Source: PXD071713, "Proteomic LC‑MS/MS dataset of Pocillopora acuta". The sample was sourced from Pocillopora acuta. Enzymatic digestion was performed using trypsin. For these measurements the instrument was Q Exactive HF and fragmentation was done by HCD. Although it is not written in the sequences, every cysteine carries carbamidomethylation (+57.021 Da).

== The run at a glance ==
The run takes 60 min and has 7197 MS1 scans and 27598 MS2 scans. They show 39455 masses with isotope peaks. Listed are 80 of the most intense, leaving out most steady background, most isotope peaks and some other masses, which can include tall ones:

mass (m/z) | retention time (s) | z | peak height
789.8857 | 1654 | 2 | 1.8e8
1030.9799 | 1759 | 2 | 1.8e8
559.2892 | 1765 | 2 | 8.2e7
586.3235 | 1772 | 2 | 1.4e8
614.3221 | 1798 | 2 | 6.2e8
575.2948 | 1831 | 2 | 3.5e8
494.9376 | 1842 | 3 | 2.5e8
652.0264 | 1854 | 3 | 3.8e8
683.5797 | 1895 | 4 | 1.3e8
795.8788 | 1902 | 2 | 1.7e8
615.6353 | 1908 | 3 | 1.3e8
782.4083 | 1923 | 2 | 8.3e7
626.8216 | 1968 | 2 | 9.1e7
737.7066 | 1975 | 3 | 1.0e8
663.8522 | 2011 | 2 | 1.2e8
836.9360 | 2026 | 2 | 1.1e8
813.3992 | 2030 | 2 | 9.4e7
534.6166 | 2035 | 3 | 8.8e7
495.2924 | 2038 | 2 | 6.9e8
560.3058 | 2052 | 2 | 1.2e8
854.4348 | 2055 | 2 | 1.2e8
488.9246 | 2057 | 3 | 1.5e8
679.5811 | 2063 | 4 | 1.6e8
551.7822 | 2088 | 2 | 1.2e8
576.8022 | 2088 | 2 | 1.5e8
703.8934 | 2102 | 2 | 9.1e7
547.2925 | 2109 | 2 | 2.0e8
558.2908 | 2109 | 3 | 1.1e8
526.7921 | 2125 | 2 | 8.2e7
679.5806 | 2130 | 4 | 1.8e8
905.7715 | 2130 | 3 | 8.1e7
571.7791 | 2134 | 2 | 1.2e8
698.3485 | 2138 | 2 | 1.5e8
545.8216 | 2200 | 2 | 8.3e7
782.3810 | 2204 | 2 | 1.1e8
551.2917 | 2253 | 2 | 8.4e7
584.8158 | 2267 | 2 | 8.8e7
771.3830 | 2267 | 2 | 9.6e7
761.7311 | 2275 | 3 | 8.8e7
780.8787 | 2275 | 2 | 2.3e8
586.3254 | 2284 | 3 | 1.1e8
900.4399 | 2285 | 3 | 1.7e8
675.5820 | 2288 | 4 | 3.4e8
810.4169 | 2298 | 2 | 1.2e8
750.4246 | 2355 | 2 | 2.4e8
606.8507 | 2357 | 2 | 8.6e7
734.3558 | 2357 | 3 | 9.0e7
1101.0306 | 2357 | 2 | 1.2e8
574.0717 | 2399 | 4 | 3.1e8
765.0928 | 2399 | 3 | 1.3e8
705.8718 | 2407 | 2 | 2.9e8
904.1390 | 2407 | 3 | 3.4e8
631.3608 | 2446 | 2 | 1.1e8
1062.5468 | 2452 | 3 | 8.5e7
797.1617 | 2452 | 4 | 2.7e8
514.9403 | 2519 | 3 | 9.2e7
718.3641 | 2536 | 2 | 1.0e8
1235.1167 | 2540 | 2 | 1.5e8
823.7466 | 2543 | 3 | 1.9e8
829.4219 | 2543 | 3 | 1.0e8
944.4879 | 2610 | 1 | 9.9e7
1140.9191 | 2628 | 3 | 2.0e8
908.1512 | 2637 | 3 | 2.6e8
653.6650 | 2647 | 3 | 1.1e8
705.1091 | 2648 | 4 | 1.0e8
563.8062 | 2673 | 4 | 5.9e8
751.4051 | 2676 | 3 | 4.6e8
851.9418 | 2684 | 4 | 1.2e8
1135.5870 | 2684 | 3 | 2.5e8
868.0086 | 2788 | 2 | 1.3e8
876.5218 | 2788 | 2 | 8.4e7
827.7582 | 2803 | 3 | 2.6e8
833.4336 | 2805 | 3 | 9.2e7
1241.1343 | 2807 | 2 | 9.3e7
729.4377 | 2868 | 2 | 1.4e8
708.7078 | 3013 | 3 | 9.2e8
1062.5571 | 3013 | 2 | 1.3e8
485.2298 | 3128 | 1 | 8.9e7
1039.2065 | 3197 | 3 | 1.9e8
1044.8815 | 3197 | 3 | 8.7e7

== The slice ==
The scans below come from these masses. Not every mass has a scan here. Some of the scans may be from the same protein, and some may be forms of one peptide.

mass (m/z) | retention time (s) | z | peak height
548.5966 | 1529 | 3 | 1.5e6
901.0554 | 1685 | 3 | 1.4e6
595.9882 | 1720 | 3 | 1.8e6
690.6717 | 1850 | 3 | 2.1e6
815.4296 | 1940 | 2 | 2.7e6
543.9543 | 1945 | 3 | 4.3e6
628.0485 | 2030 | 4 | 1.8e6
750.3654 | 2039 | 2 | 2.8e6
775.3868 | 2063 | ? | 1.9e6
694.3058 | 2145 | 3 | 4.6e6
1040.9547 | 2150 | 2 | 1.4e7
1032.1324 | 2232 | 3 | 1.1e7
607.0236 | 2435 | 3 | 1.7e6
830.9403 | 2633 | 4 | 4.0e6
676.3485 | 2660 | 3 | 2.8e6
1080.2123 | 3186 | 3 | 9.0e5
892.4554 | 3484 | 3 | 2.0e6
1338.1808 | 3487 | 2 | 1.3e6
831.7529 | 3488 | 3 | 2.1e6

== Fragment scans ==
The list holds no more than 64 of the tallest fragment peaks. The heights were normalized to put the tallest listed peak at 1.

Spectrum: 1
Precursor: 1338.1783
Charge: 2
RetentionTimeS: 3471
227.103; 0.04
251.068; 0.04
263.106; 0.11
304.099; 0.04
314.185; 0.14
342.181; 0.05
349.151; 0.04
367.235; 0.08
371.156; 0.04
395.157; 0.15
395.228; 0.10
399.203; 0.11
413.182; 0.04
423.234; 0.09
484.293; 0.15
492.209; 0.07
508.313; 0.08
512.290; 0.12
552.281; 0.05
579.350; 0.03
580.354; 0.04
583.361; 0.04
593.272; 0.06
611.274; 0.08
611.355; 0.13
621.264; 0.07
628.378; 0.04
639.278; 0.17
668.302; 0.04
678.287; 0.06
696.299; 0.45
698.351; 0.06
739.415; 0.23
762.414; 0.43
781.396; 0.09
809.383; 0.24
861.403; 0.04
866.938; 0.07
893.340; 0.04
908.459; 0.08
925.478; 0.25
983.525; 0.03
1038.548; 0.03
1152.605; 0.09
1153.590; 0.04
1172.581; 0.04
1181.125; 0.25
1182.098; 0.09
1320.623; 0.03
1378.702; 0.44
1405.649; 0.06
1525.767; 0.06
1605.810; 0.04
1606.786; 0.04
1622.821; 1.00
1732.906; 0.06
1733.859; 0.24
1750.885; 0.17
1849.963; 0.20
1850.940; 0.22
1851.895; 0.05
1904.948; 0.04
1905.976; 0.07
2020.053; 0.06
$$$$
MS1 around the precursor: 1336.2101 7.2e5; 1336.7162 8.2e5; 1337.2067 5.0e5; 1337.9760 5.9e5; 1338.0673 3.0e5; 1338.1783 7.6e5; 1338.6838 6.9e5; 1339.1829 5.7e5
Ion assignments:
y3: 423.23
y4: 552.28
y6: 762.41
y9: 1152.61
y11: 1378.70
y12: 1525.77
y13: 1622.82
y15: 1849.96
y17: 2020.05
y20²⁺: 1181.13
b9: 925.48
b16: 1750.89
y14-H2O²⁺: 866.94
b4-NH3: 395.16
b5-NH3: 492.21
b6-NH3: 639.28
b7-NH3: 696.30
b8-NH3: 809.38
b9-NH3: 908.46
b16-NH3: 1733.86
int. EP: 227.10
int. PPF: 342.18
int. PPFG: 399.20
int. PPFGI: 512.29
int. PPFGIV: 611.36
int. PFPENI: 698.35
Putative IDs:
#1 QGEPPFGIVQPFPENIYPLEFTR, secure, 99%

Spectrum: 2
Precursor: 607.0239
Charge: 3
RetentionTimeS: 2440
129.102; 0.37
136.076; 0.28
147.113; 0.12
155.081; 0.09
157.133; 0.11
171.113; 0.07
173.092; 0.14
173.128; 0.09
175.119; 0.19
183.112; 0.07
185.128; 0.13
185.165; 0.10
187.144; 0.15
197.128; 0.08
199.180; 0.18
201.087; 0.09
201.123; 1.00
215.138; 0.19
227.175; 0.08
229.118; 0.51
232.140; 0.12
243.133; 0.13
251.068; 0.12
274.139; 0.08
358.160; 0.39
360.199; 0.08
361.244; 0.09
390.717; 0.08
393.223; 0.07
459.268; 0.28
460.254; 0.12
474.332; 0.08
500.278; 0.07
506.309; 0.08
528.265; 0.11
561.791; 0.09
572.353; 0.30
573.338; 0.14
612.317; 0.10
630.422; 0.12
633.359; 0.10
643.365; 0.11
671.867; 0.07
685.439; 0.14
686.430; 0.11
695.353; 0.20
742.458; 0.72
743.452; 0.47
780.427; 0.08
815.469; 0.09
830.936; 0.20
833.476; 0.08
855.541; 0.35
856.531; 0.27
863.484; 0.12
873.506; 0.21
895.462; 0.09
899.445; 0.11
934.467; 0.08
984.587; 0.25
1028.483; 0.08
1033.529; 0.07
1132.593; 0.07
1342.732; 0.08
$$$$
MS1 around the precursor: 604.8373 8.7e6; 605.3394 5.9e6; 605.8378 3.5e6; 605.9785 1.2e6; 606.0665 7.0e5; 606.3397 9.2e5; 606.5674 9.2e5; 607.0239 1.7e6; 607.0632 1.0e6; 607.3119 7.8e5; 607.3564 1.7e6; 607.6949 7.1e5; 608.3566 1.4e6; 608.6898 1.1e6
Ion assignments:
y1: 147.11
y3: 361.24
y4: 474.33
y6: 630.42
y8: 873.51
b5: 633.36
b7: 833.48
b14²⁺: 780.43
y1-H2O: 129.10
b7-H2O: 815.47
imm(Y): 136.08
Putative IDs:
#1 YKELVVTLENGVLTIK, probable, 90%

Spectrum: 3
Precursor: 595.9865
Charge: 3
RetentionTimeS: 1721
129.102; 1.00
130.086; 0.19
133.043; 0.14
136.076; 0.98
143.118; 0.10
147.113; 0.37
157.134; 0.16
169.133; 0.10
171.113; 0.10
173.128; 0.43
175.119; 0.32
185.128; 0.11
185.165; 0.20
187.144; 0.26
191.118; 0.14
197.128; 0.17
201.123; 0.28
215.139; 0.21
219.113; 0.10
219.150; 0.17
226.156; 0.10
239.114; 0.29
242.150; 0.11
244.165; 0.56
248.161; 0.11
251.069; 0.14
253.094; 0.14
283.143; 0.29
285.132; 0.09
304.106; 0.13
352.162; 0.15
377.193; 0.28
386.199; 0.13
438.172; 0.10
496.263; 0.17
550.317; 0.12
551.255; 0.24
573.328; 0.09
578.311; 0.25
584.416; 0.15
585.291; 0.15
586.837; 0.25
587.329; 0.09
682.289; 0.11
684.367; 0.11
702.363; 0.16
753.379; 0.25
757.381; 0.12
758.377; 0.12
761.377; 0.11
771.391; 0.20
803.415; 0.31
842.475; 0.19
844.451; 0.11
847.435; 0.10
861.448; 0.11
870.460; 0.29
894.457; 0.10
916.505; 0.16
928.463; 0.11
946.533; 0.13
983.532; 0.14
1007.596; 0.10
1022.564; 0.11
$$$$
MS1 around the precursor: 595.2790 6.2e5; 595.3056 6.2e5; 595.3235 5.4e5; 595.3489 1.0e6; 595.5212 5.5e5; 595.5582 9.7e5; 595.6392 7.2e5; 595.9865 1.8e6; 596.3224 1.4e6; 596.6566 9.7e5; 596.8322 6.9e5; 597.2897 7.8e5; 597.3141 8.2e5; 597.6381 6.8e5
Ion assignments:
y1: 147.11
y2: 244.17
y5: 573.33
y6: 702.36
y7: 803.42
y8: 916.51
b5: 585.29
b6: 684.37
b7: 771.39
b7²⁺: 386.20
b8: 870.46
b9: 983.53
y1-H2O: 129.10
y1-NH3: 130.09
y2-H2O: 226.16
b7-H2O: 753.38
b7-H2O²⁺: 377.19
Putative IDs:
#1 RHGFSVSVITESEIPK, secure, 99%

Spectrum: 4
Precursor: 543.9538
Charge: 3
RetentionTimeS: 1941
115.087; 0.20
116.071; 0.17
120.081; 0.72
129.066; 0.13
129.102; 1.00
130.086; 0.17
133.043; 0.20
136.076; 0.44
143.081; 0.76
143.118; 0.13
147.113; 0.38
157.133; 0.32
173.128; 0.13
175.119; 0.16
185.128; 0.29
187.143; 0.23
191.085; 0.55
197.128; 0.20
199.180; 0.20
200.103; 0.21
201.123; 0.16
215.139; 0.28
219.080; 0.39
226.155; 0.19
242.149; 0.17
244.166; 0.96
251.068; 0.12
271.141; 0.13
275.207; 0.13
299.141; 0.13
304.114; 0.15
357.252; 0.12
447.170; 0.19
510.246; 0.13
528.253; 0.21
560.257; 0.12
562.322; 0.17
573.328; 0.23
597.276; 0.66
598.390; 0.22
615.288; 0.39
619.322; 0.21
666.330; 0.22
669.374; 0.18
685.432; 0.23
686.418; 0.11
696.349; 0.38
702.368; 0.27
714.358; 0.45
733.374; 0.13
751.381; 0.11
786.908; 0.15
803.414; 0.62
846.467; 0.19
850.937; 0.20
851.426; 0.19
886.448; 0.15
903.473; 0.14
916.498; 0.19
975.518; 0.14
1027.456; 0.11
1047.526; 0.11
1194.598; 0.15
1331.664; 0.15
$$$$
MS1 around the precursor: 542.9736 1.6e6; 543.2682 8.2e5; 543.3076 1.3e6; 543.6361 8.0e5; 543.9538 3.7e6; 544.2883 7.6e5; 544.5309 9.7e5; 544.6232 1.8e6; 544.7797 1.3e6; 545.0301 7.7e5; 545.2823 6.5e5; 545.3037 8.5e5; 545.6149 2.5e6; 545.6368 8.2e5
Relative to scan 3, this peptide measures about 156.10 Da lighter. The peaks in common include scan 3's y1, y2, y5, y6, y7 and y8. Shifted by that mass: that scan's b7 to 615.29 (b6 here), b8 to 714.36 (b7 here).
Ion assignments:
y1: 147.11
y2: 244.17
y3: 357.25
y5: 573.33
y6: 702.37
y7: 803.41
y8: 916.50
b5: 528.25
b6: 615.29
b7: 714.36
y1-H2O: 129.10
y1-NH3: 130.09
y2-H2O: 226.16
b5-H2O: 510.25
b6-H2O: 597.28
b6-H2O²⁺: 299.14
b7-H2O: 696.35
b14-H2O²⁺: 733.37
int. TESE: 447.17
imm(F): 120.08
Putative IDs:
#1 HGFSVSVITESEIPK, secure, 99%

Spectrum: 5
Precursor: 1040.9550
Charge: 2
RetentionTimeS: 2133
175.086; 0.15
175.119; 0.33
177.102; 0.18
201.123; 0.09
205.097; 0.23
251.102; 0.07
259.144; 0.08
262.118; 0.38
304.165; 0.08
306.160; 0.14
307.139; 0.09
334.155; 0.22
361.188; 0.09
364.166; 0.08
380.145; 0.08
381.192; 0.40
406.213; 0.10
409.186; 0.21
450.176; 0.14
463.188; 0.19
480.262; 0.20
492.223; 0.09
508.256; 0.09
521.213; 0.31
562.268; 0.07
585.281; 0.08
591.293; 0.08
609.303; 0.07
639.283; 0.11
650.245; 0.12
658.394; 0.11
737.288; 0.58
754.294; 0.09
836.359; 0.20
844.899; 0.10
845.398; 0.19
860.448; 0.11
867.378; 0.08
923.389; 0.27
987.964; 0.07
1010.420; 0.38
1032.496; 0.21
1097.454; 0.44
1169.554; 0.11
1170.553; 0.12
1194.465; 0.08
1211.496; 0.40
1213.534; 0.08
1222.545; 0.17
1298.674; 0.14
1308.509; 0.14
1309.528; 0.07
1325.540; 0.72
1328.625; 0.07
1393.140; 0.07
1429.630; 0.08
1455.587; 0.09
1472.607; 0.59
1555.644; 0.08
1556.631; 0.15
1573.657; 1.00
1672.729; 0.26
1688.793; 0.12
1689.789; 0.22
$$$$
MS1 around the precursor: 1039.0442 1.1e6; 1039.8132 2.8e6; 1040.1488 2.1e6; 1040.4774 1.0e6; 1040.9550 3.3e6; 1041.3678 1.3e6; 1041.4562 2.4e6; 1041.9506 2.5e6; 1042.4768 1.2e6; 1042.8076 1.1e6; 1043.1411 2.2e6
Ion assignments:
y1: 175.12
y3: 450.18
y4: 521.21
y6: 737.29
y7: 836.36
y8: 923.39
y9: 1010.42
y10: 1097.45
y11: 1211.50
y12: 1325.54
y13: 1472.61
y14: 1573.66
y15: 1672.73
b2: 205.10
b3: 262.12
b4: 409.19
b5: 508.26
b6: 609.30
y11-NH3: 1194.47
y12-NH3: 1308.51
y13-NH3: 1455.59
y14-H2O: 1555.64
y14-NH3: 1556.63
b6-H2O: 591.29
a2: 177.10
a4: 381.19
a5: 480.26
int. VT: 201.12
int. GFV: 304.17
Putative IDs:
#1 GFGFVTFNNSSSVSEACDR, secure, 99%
Probably co-isolated: FWEVISDEHGIDPTGTYHGDSDLQLER/3 at m/z 1039.48, with b2 334.16, b4 562.27, y7 860.45, y9 1032.50, y10 1169.55, y15 1688.79

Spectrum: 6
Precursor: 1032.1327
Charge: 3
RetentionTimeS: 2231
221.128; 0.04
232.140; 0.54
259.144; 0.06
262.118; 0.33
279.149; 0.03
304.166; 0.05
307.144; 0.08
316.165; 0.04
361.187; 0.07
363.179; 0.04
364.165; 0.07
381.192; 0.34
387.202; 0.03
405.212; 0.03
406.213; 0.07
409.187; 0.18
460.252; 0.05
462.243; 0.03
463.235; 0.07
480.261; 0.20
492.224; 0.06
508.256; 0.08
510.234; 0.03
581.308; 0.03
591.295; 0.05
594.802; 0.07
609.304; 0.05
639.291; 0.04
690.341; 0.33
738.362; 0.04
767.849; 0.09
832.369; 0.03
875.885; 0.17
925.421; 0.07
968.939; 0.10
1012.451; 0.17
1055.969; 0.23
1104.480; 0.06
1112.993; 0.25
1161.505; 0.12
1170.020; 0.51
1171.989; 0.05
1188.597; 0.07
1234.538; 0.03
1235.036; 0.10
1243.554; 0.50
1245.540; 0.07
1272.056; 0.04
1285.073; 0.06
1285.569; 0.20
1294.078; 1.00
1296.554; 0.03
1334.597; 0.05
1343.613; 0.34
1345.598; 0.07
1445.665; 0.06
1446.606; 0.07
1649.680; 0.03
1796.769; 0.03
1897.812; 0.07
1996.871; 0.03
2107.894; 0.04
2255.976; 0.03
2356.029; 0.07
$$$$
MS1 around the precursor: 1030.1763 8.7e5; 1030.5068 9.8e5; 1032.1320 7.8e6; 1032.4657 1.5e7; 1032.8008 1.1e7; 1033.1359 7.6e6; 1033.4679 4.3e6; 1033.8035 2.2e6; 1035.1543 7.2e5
Relative to scan 5, this peptide measures about 1013.48 Da heavier. The peaks in common include scan 5's b3, b4, b5 and b6. Moved by the same mass: scan 5's y1 to 1188.60 (y10 here).
Ion assignments:
y2: 232.14
y4: 460.25
y6: 690.34
y10: 1188.60
y10²⁺: 594.80
y13²⁺: 767.85
y14²⁺: 832.37
y15²⁺: 875.89
y16²⁺: 925.42
y17²⁺: 968.94
y18²⁺: 1012.45
y19²⁺: 1055.97
y20²⁺: 1112.99
y21²⁺: 1170.02
y22²⁺: 1243.55
y23²⁺: 1294.08
y24²⁺: 1343.61
b3: 262.12
b4: 409.19
b5: 508.26
b6: 609.30
y20-NH3²⁺: 1104.48
y21-NH3²⁺: 1161.51
y22-H2O²⁺: 1234.54
y22-NH3²⁺: 1235.04
y23-H2O²⁺: 1285.07
y23-NH3²⁺: 1285.57
y24-H2O²⁺: 1334.60
b6-H2O: 591.30
b7-H2O: 738.36
a4: 381.19
a5: 480.26
a6: 581.31
int. GFV: 304.17
int. GFVT: 405.21
Putative IDs:
#1 GFGFVTFNNSSSVSEACDRLNDTELDGR, secure, 99%

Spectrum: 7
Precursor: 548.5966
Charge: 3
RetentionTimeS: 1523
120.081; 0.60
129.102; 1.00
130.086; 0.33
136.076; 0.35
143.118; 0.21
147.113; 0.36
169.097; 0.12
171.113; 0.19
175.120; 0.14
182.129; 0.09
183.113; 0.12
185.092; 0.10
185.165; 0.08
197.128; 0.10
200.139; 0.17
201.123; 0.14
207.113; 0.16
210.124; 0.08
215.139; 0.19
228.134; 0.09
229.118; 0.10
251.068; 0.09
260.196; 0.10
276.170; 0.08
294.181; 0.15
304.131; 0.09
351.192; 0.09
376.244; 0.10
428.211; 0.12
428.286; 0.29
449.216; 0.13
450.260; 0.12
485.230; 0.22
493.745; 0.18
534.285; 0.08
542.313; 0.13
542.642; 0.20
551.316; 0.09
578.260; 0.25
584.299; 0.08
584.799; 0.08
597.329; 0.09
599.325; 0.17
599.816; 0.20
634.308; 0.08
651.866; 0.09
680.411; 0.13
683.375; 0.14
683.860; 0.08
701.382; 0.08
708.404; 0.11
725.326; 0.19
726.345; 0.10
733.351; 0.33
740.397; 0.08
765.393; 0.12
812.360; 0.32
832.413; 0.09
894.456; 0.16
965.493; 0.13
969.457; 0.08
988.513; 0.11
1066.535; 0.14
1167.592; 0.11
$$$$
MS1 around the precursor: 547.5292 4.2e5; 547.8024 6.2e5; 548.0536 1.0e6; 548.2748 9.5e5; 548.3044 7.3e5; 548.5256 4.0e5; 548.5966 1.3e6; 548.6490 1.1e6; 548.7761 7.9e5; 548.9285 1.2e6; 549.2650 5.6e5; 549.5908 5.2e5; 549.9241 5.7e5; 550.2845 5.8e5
Ion assignments:
y1: 147.11
y4: 449.22
y5: 578.26
y6: 725.33
y7: 812.36
b2: 171.11
b7: 733.35
b8: 832.41
y1-H2O: 129.10
y1-NH3: 130.09
y2-H2O: 200.14
y2-NH3: 201.12
a2: 143.12
imm(F): 120.08
Putative IDs:
#1 VAFKGDDVSFECAAK, secure, 99%

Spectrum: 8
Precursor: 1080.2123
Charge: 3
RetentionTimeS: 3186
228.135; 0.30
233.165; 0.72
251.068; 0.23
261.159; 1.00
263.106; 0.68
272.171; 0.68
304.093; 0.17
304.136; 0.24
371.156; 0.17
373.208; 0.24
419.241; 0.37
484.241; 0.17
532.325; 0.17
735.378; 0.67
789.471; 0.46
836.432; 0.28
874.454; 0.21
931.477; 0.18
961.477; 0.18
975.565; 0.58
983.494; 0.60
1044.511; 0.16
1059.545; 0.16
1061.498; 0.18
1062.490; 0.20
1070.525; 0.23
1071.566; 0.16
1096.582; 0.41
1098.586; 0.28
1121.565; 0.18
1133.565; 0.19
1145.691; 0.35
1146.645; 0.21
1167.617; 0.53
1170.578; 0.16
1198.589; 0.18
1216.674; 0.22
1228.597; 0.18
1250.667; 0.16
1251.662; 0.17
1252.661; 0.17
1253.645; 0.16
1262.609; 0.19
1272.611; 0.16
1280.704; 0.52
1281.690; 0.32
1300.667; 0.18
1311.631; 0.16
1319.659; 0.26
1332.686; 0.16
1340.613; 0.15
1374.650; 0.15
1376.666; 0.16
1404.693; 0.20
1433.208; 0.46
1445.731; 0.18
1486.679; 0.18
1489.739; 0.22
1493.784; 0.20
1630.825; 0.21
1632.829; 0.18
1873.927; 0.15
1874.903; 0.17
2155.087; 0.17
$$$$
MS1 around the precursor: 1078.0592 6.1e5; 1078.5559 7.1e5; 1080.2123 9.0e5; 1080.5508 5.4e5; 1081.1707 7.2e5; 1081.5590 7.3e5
Ion assignments: nothing assigned
Putative IDs: none found

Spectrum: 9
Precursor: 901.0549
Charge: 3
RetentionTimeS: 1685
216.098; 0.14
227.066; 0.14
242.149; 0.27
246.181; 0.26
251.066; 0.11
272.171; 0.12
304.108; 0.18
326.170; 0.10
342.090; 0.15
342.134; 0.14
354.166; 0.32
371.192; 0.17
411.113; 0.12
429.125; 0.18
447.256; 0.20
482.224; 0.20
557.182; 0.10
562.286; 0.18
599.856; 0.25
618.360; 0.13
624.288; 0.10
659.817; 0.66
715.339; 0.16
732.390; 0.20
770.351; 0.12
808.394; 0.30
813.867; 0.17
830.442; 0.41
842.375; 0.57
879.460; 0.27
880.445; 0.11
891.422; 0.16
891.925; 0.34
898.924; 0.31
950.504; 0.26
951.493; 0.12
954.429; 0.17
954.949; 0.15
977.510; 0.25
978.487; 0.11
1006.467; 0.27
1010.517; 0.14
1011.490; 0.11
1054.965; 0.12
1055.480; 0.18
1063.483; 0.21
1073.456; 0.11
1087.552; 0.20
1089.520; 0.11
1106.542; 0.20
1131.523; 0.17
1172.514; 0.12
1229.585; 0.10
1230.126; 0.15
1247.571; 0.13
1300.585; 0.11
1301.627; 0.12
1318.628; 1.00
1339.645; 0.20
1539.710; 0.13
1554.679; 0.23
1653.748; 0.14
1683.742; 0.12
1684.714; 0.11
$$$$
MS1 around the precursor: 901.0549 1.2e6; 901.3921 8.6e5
Ion assignments:
y2: 246.18
y4: 447.26
y5: 562.29
y7: 732.39
y8: 879.46
y9: 950.50
y10: 1087.55
y11: 1247.57
y11²⁺: 624.29
y13: 1539.71
y13²⁺: 770.35
y14²⁺: 813.87
y15: 1683.74
y15²⁺: 842.38
y16²⁺: 898.92
y18²⁺: 1006.47
y19²⁺: 1063.48
y11-H2O: 1229.59
y17-NH3²⁺: 954.43
y19-NH3²⁺: 1054.97
b2-H2O: 227.07
b3-H2O: 342.09
b4-H2O: 429.13
b5-H2O: 557.18
Putative IDs:
#1 EDDSQNSQLGSYECHAFAVDNSVK selected as M+1, secure, 98%

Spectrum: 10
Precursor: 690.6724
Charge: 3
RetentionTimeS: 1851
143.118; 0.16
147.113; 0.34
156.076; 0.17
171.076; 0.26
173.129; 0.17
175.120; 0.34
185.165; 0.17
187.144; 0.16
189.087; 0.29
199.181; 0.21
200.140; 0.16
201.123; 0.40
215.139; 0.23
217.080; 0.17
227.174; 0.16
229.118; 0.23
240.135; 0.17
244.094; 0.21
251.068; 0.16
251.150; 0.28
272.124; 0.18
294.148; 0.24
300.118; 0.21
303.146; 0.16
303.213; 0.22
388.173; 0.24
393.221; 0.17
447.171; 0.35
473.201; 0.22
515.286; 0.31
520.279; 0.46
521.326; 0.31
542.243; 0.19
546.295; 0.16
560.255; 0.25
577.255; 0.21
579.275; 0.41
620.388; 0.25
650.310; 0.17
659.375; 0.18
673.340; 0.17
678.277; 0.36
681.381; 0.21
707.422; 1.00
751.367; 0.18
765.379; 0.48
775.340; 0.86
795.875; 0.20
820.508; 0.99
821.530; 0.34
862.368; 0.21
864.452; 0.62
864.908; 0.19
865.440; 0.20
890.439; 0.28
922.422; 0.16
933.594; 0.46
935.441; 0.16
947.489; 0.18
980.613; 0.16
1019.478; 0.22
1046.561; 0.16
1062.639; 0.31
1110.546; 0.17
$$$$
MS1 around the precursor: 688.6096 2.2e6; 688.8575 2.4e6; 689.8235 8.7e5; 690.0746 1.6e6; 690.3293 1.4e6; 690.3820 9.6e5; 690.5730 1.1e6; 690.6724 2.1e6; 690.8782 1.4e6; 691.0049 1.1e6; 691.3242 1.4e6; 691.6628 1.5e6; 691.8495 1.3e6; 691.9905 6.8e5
Ion assignments:
y1: 175.12
y4: 546.30
y5: 659.38
y7: 890.44
y8: 1019.48
y13²⁺: 795.88
b2: 229.12
b4²⁺: 240.14
b8: 922.42
a2: 201.12
Putative IDs:
#1 DLLHEANEKECALLEER selected as M+1, probable, 90%

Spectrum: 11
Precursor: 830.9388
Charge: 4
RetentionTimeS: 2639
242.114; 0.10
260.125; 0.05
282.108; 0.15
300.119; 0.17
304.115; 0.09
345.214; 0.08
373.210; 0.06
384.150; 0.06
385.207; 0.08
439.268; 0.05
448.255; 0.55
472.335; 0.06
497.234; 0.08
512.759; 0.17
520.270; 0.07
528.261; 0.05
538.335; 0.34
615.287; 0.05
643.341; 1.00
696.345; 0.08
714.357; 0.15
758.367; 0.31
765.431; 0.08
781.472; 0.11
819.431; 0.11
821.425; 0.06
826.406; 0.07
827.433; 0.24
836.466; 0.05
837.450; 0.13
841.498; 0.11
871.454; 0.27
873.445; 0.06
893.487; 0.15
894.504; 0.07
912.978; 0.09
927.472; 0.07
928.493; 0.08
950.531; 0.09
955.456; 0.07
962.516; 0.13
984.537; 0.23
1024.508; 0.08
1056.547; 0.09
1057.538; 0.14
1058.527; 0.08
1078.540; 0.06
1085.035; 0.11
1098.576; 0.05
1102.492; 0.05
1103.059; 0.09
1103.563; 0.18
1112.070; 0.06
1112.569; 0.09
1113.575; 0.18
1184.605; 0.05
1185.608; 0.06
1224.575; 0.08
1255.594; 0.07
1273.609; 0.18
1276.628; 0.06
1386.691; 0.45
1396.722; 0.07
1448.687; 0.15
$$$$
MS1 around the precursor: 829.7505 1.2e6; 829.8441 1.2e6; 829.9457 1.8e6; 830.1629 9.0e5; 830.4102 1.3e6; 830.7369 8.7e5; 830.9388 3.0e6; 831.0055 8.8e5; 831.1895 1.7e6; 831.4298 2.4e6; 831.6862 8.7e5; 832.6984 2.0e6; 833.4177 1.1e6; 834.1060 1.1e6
Ion assignments:
y6: 643.34
y7: 758.37
y8: 871.45
y9: 984.54
y13: 1396.72
b5: 528.26
b6: 615.29
b7: 714.36
b8: 827.43
b9: 928.49
b10: 1057.54
b12: 1273.61
b13: 1386.69
b17²⁺: 912.98
b18²⁺: 962.52
b21²⁺: 1112.07
b7-H2O: 696.35
b10-H2O²⁺: 520.27
b12-H2O: 1255.59
b21-H2O²⁺: 1103.06
b21-NH3²⁺: 1103.56
int. PDS-H2O: 282.11
int. PDS: 300.12
int. SVSV: 373.21
int. PGDN: 384.15
int. PKVN: 439.27
int. PGDNI: 497.23
int. PKVNV: 538.34
b21²⁺+i: 1112.57
Putative IDs:
#1 HGFSVSVITESEIPKVNVPDSILLDPGDNIK selected as M+1, secure, 99%

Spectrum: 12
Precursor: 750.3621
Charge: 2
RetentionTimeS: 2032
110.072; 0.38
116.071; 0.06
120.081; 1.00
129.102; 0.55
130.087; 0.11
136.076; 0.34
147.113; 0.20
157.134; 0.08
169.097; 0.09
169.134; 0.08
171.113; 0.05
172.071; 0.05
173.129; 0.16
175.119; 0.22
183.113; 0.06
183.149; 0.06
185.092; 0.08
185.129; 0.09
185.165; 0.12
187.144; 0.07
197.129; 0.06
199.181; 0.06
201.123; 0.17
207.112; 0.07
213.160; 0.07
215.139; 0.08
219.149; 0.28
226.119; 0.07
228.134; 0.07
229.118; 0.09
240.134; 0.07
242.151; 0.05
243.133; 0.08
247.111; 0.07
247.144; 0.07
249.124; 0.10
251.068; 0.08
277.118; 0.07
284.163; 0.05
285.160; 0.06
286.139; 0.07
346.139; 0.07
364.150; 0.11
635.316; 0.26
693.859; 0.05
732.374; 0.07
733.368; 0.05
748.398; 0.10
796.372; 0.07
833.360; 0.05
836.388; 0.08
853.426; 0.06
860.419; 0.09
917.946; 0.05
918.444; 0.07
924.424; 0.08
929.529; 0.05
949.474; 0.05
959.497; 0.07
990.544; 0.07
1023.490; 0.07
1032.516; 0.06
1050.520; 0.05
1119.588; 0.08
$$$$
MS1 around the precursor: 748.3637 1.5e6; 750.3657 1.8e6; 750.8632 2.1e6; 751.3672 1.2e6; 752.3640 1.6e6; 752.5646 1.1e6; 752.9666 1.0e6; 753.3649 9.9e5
Ion assignments:
y1: 175.12
y6: 796.37
y7: 924.42
y8: 1023.49
b2: 249.12
b3: 364.15
y8-CH4SO: 959.50
b3-H2O: 346.14
imm(F): 120.08
Putative IDs:
#1 FTDIVQFTEM[Oxidation]PR, secure, 99%

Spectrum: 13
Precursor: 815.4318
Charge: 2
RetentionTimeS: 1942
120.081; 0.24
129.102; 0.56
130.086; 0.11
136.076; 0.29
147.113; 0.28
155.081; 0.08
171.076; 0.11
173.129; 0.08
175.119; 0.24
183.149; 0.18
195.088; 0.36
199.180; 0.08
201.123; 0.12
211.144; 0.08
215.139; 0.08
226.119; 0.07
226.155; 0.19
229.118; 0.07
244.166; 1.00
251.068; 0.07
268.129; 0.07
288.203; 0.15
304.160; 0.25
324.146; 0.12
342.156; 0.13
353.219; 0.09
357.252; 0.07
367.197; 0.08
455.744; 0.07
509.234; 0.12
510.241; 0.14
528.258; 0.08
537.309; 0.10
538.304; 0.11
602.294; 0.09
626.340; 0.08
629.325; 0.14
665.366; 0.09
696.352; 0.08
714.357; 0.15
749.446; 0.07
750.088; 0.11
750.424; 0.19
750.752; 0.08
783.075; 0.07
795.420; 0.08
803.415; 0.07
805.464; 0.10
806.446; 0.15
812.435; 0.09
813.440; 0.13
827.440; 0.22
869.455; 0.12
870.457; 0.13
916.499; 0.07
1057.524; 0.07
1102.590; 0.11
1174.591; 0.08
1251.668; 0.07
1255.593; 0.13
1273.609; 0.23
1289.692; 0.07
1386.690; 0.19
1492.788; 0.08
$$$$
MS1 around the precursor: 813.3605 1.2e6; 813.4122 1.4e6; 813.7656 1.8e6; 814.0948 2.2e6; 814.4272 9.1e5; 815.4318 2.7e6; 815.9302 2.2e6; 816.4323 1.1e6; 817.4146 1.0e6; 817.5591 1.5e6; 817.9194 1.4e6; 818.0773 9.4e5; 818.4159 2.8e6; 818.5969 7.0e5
Same neutral mass as scan 4, at another charge and at about the same time. The peaks in common include that scan's b5, b7, y1, y2, y3, y7 and y8.
Ion assignments:
y1: 147.11
y2: 244.17
y3: 357.25
y7: 803.42
y8: 916.50
y10: 1102.59
y14: 1492.79
b2: 195.09
b3: 342.16
b5: 528.26
b7: 714.36
b8: 827.44
b10: 1057.52
b12: 1273.61
b13: 1386.69
y1-H2O: 129.10
y1-NH3: 130.09
y2-H2O: 226.16
b3-H2O: 324.15
b5-H2O: 510.24
b7-H2O: 696.35
b9-H2O²⁺: 455.74
b12-H2O: 1255.59
int. IP-CO: 183.15
int. IP: 211.14
int. IT: 215.14
imm(F): 120.08
Putative IDs:
#1 HGFSVSVITESEIPK, secure, 99%

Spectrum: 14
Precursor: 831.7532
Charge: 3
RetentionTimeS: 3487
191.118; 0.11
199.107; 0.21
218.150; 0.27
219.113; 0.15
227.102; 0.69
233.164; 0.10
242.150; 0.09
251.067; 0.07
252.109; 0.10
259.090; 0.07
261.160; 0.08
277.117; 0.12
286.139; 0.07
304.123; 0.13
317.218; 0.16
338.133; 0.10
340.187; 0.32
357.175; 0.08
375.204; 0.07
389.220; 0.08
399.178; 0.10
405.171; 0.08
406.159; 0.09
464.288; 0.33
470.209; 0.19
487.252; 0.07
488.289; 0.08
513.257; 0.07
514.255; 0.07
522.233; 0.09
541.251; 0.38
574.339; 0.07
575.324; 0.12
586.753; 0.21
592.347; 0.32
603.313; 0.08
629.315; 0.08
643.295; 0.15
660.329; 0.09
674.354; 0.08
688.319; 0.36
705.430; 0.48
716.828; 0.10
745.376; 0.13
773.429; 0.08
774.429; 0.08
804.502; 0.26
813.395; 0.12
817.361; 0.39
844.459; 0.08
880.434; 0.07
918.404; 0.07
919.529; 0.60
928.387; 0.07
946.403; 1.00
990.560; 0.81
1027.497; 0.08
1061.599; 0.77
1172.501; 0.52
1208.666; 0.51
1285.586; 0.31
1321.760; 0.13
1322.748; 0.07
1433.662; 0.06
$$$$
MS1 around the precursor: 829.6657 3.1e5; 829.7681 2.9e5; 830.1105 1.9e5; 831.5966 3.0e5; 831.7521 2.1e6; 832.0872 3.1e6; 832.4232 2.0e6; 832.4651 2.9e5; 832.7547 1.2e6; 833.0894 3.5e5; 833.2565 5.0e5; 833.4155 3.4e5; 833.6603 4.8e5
Ion assignments:
y2: 218.15
y3: 317.22
y4: 464.29
y5: 592.35
y6: 705.43
y7: 804.50
y8: 919.53
y9: 990.56
y10: 1061.60
y11: 1208.67
y12: 1321.76
y14²⁺: 774.43
b3: 252.11
b4: 399.18
b5: 470.21
b6: 541.25
b7: 688.32
b8: 817.36
b9: 946.40
b10²⁺: 522.23
b11: 1172.50
b11²⁺: 586.75
b12: 1285.59
b12²⁺: 643.30
b13²⁺: 716.83
y5-NH3: 575.32
b9-H2O: 928.39
a6: 513.26
a7: 660.33
a9: 918.40
int. FA-CO: 191.12
int. EP-CO: 199.11
int. FA: 219.11
int. EP: 227.10
int. LF-CO: 233.16
int. IQ: 242.15
int. EE: 259.09
int. LF: 261.16
int. FE: 277.12
int. ADV: 286.14
int. PEL: 340.19
int. AADV: 357.18
int. QFV: 375.20
int. IQF: 389.22
int. FEE: 406.16
int. PELF: 487.25
int. VIQF: 488.29
Putative IDs:
#1 GGHFAAFEEPELFAADVIQFVAK, secure, 99%

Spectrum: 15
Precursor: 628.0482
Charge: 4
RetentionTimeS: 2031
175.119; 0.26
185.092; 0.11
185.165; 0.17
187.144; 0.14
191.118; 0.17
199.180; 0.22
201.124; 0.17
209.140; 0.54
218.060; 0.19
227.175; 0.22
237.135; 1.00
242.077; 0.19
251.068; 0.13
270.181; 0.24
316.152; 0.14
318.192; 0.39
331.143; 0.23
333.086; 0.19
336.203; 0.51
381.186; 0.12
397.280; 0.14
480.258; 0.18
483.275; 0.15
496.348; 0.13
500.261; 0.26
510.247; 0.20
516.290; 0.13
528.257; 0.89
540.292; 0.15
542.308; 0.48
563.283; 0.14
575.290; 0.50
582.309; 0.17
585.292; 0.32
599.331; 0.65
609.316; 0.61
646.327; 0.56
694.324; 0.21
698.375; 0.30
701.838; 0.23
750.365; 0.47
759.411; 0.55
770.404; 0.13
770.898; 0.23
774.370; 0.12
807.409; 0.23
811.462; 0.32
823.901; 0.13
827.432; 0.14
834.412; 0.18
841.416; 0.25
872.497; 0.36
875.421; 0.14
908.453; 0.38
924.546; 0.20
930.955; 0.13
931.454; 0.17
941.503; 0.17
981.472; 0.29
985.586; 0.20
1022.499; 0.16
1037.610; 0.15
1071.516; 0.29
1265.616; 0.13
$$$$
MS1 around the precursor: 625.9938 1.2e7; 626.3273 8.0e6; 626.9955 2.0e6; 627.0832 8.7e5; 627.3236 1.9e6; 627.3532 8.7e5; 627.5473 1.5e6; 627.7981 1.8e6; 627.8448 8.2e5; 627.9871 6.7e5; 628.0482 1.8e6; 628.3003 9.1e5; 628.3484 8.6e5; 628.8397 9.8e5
Ion assignments:
y1: 175.12
y4: 516.29
y6: 774.37
y7: 875.42
y8: 1022.50
y10: 1265.62
y11²⁺: 701.84
y12²⁺: 750.37
y13²⁺: 823.90
y15²⁺: 930.96
y16²⁺: 981.47
b3: 333.09
y15²⁺+i: 931.45
Putative IDs:
#1 DCGLVTDVFPHDKFTEEVQNR selected as M+3, probable, 90%

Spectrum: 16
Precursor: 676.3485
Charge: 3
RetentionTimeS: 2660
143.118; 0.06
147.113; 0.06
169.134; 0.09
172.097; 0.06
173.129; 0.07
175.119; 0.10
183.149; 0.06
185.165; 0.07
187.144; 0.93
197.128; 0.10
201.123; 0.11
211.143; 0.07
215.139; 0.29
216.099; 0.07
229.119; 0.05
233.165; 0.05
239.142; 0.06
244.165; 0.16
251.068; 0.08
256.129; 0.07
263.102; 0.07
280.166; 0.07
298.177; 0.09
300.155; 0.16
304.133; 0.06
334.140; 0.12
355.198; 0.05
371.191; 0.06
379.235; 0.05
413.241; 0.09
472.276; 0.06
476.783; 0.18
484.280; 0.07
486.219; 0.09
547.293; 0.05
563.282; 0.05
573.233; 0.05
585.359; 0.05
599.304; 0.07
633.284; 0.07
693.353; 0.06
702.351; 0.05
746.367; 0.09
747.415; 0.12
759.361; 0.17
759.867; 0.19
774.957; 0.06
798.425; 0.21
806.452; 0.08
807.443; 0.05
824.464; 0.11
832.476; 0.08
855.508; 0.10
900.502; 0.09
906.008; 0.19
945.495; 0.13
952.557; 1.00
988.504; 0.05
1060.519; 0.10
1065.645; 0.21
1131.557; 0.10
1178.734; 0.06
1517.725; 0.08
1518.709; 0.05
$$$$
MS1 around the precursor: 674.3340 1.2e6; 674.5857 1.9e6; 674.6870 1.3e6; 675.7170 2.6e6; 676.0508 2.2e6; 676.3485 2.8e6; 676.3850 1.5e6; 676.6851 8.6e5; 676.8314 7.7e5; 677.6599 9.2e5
Ion assignments:
y1: 175.12
y6: 798.43
y7: 945.50
y8: 1060.52
y9: 1131.56
y13: 1517.73
y13²⁺: 759.36
b2: 211.14
y4-NH3: 547.29
a2: 183.15
y13²⁺+i: 759.87
Putative IDs:
#1 IPVTVPSAMADFPHELFR, probable, 90%

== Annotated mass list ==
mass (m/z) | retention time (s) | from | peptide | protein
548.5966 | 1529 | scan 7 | VAFKGDDVSFECAAK | Ig-like domain-containing protein (A0AAU9VXM8)
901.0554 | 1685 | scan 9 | EDDSQNSQLGSYECHAFAVDNSVK selected as M+1 | a variant or close relative of Ig-like domain-containing protein (A0AAU9VXM8)
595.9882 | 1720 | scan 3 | RHGFSVSVITESEIPK | Ig-like domain-containing protein (A0AAU9VXM8)
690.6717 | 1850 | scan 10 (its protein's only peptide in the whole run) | DLLHEANEKECALLEER selected as M+1 | Delta(3),Delta(2)-enoyl-CoA isomerase (A0AAU9VYD0) (rests on one peptide)
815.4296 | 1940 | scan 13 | HGFSVSVITESEIPK | Ig-like domain-containing protein (A0AAU9VXM8)
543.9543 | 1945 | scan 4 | HGFSVSVITESEIPK | Ig-like domain-containing protein (A0AAU9VXM8)
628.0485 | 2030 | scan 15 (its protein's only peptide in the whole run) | DCGLVTDVFPHDKFTEEVQNR selected as M+3 | Delta(3),Delta(2)-enoyl-CoA isomerase (A0AAU9VYD0) (rests on one peptide)
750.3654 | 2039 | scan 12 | FTDIVQFTEM[Oxidation]PR | Epoxide hydrolase (A0A3M6ULA1)
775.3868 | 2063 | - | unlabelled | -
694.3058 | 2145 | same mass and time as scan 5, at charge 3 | GFGFVTFNNSSSVSEACDR | RRM domain-containing protein (A0A3M6UCA4)
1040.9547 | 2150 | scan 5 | GFGFVTFNNSSSVSEACDR | RRM domain-containing protein (A0A3M6UCA4)
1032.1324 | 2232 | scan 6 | GFGFVTFNNSSSVSEACDRLNDTELDGR | RRM domain-containing protein (A0A3M6UCA4)
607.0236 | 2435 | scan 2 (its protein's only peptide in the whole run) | YKELVVTLENGVLTIK | Delta(3),Delta(2)-enoyl-CoA isomerase (A0AAU9VYD0) (rests on one peptide)
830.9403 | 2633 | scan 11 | HGFSVSVITESEIPKVNVPDSILLDPGDNIK selected as M+1 | Ig-like domain-containing protein (A0AAU9VXM8)
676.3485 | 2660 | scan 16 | IPVTVPSAMADFPHELFR | Epoxide hydrolase (A0A3M6ULA1)
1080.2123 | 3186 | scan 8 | unlabelled | -
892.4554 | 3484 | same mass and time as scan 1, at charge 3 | QGEPPFGIVQPFPENIYPLEFTR | Ig-like domain-containing protein (A0AAU9VXM8)
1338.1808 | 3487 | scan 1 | QGEPPFGIVQPFPENIYPLEFTR | Ig-like domain-containing protein (A0AAU9VXM8)
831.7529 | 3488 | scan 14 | GGHFAAFEEPELFAADVIQFVAK | Epoxide hydrolase (A0A3M6ULA1)

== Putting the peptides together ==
- Scans 1, 3, 4, 7, 9, 11 and 13: 6 peptides of Ig-like domain-containing protein (PMEA_00021790, A0AAU9VXM8, Pocillopora meandrina) or of its close relatives.
- Scans 2, 10 and 15: 3 peptides of Delta(3),Delta(2)-enoyl-CoA isomerase (PMEA_00028856, A0AAU9VYD0, Pocillopora meandrina). These scans cover residues 143-158, 318-338 and 363-379 of its 399 residues.
- Scans 5 and 6: 2 peptides of RRM domain-containing protein (pdam_00004121, A0A3M6UCA4, Pocillopora damicornis). These scans cover residues 50-77 of its 171 residues.
- Scans 12, 14 and 16: 3 peptides of Epoxide hydrolase (pdam_00018359, A0A3M6ULA1, Pocillopora damicornis). These scans cover residues 288-305 and 315-349 of its 367 residues.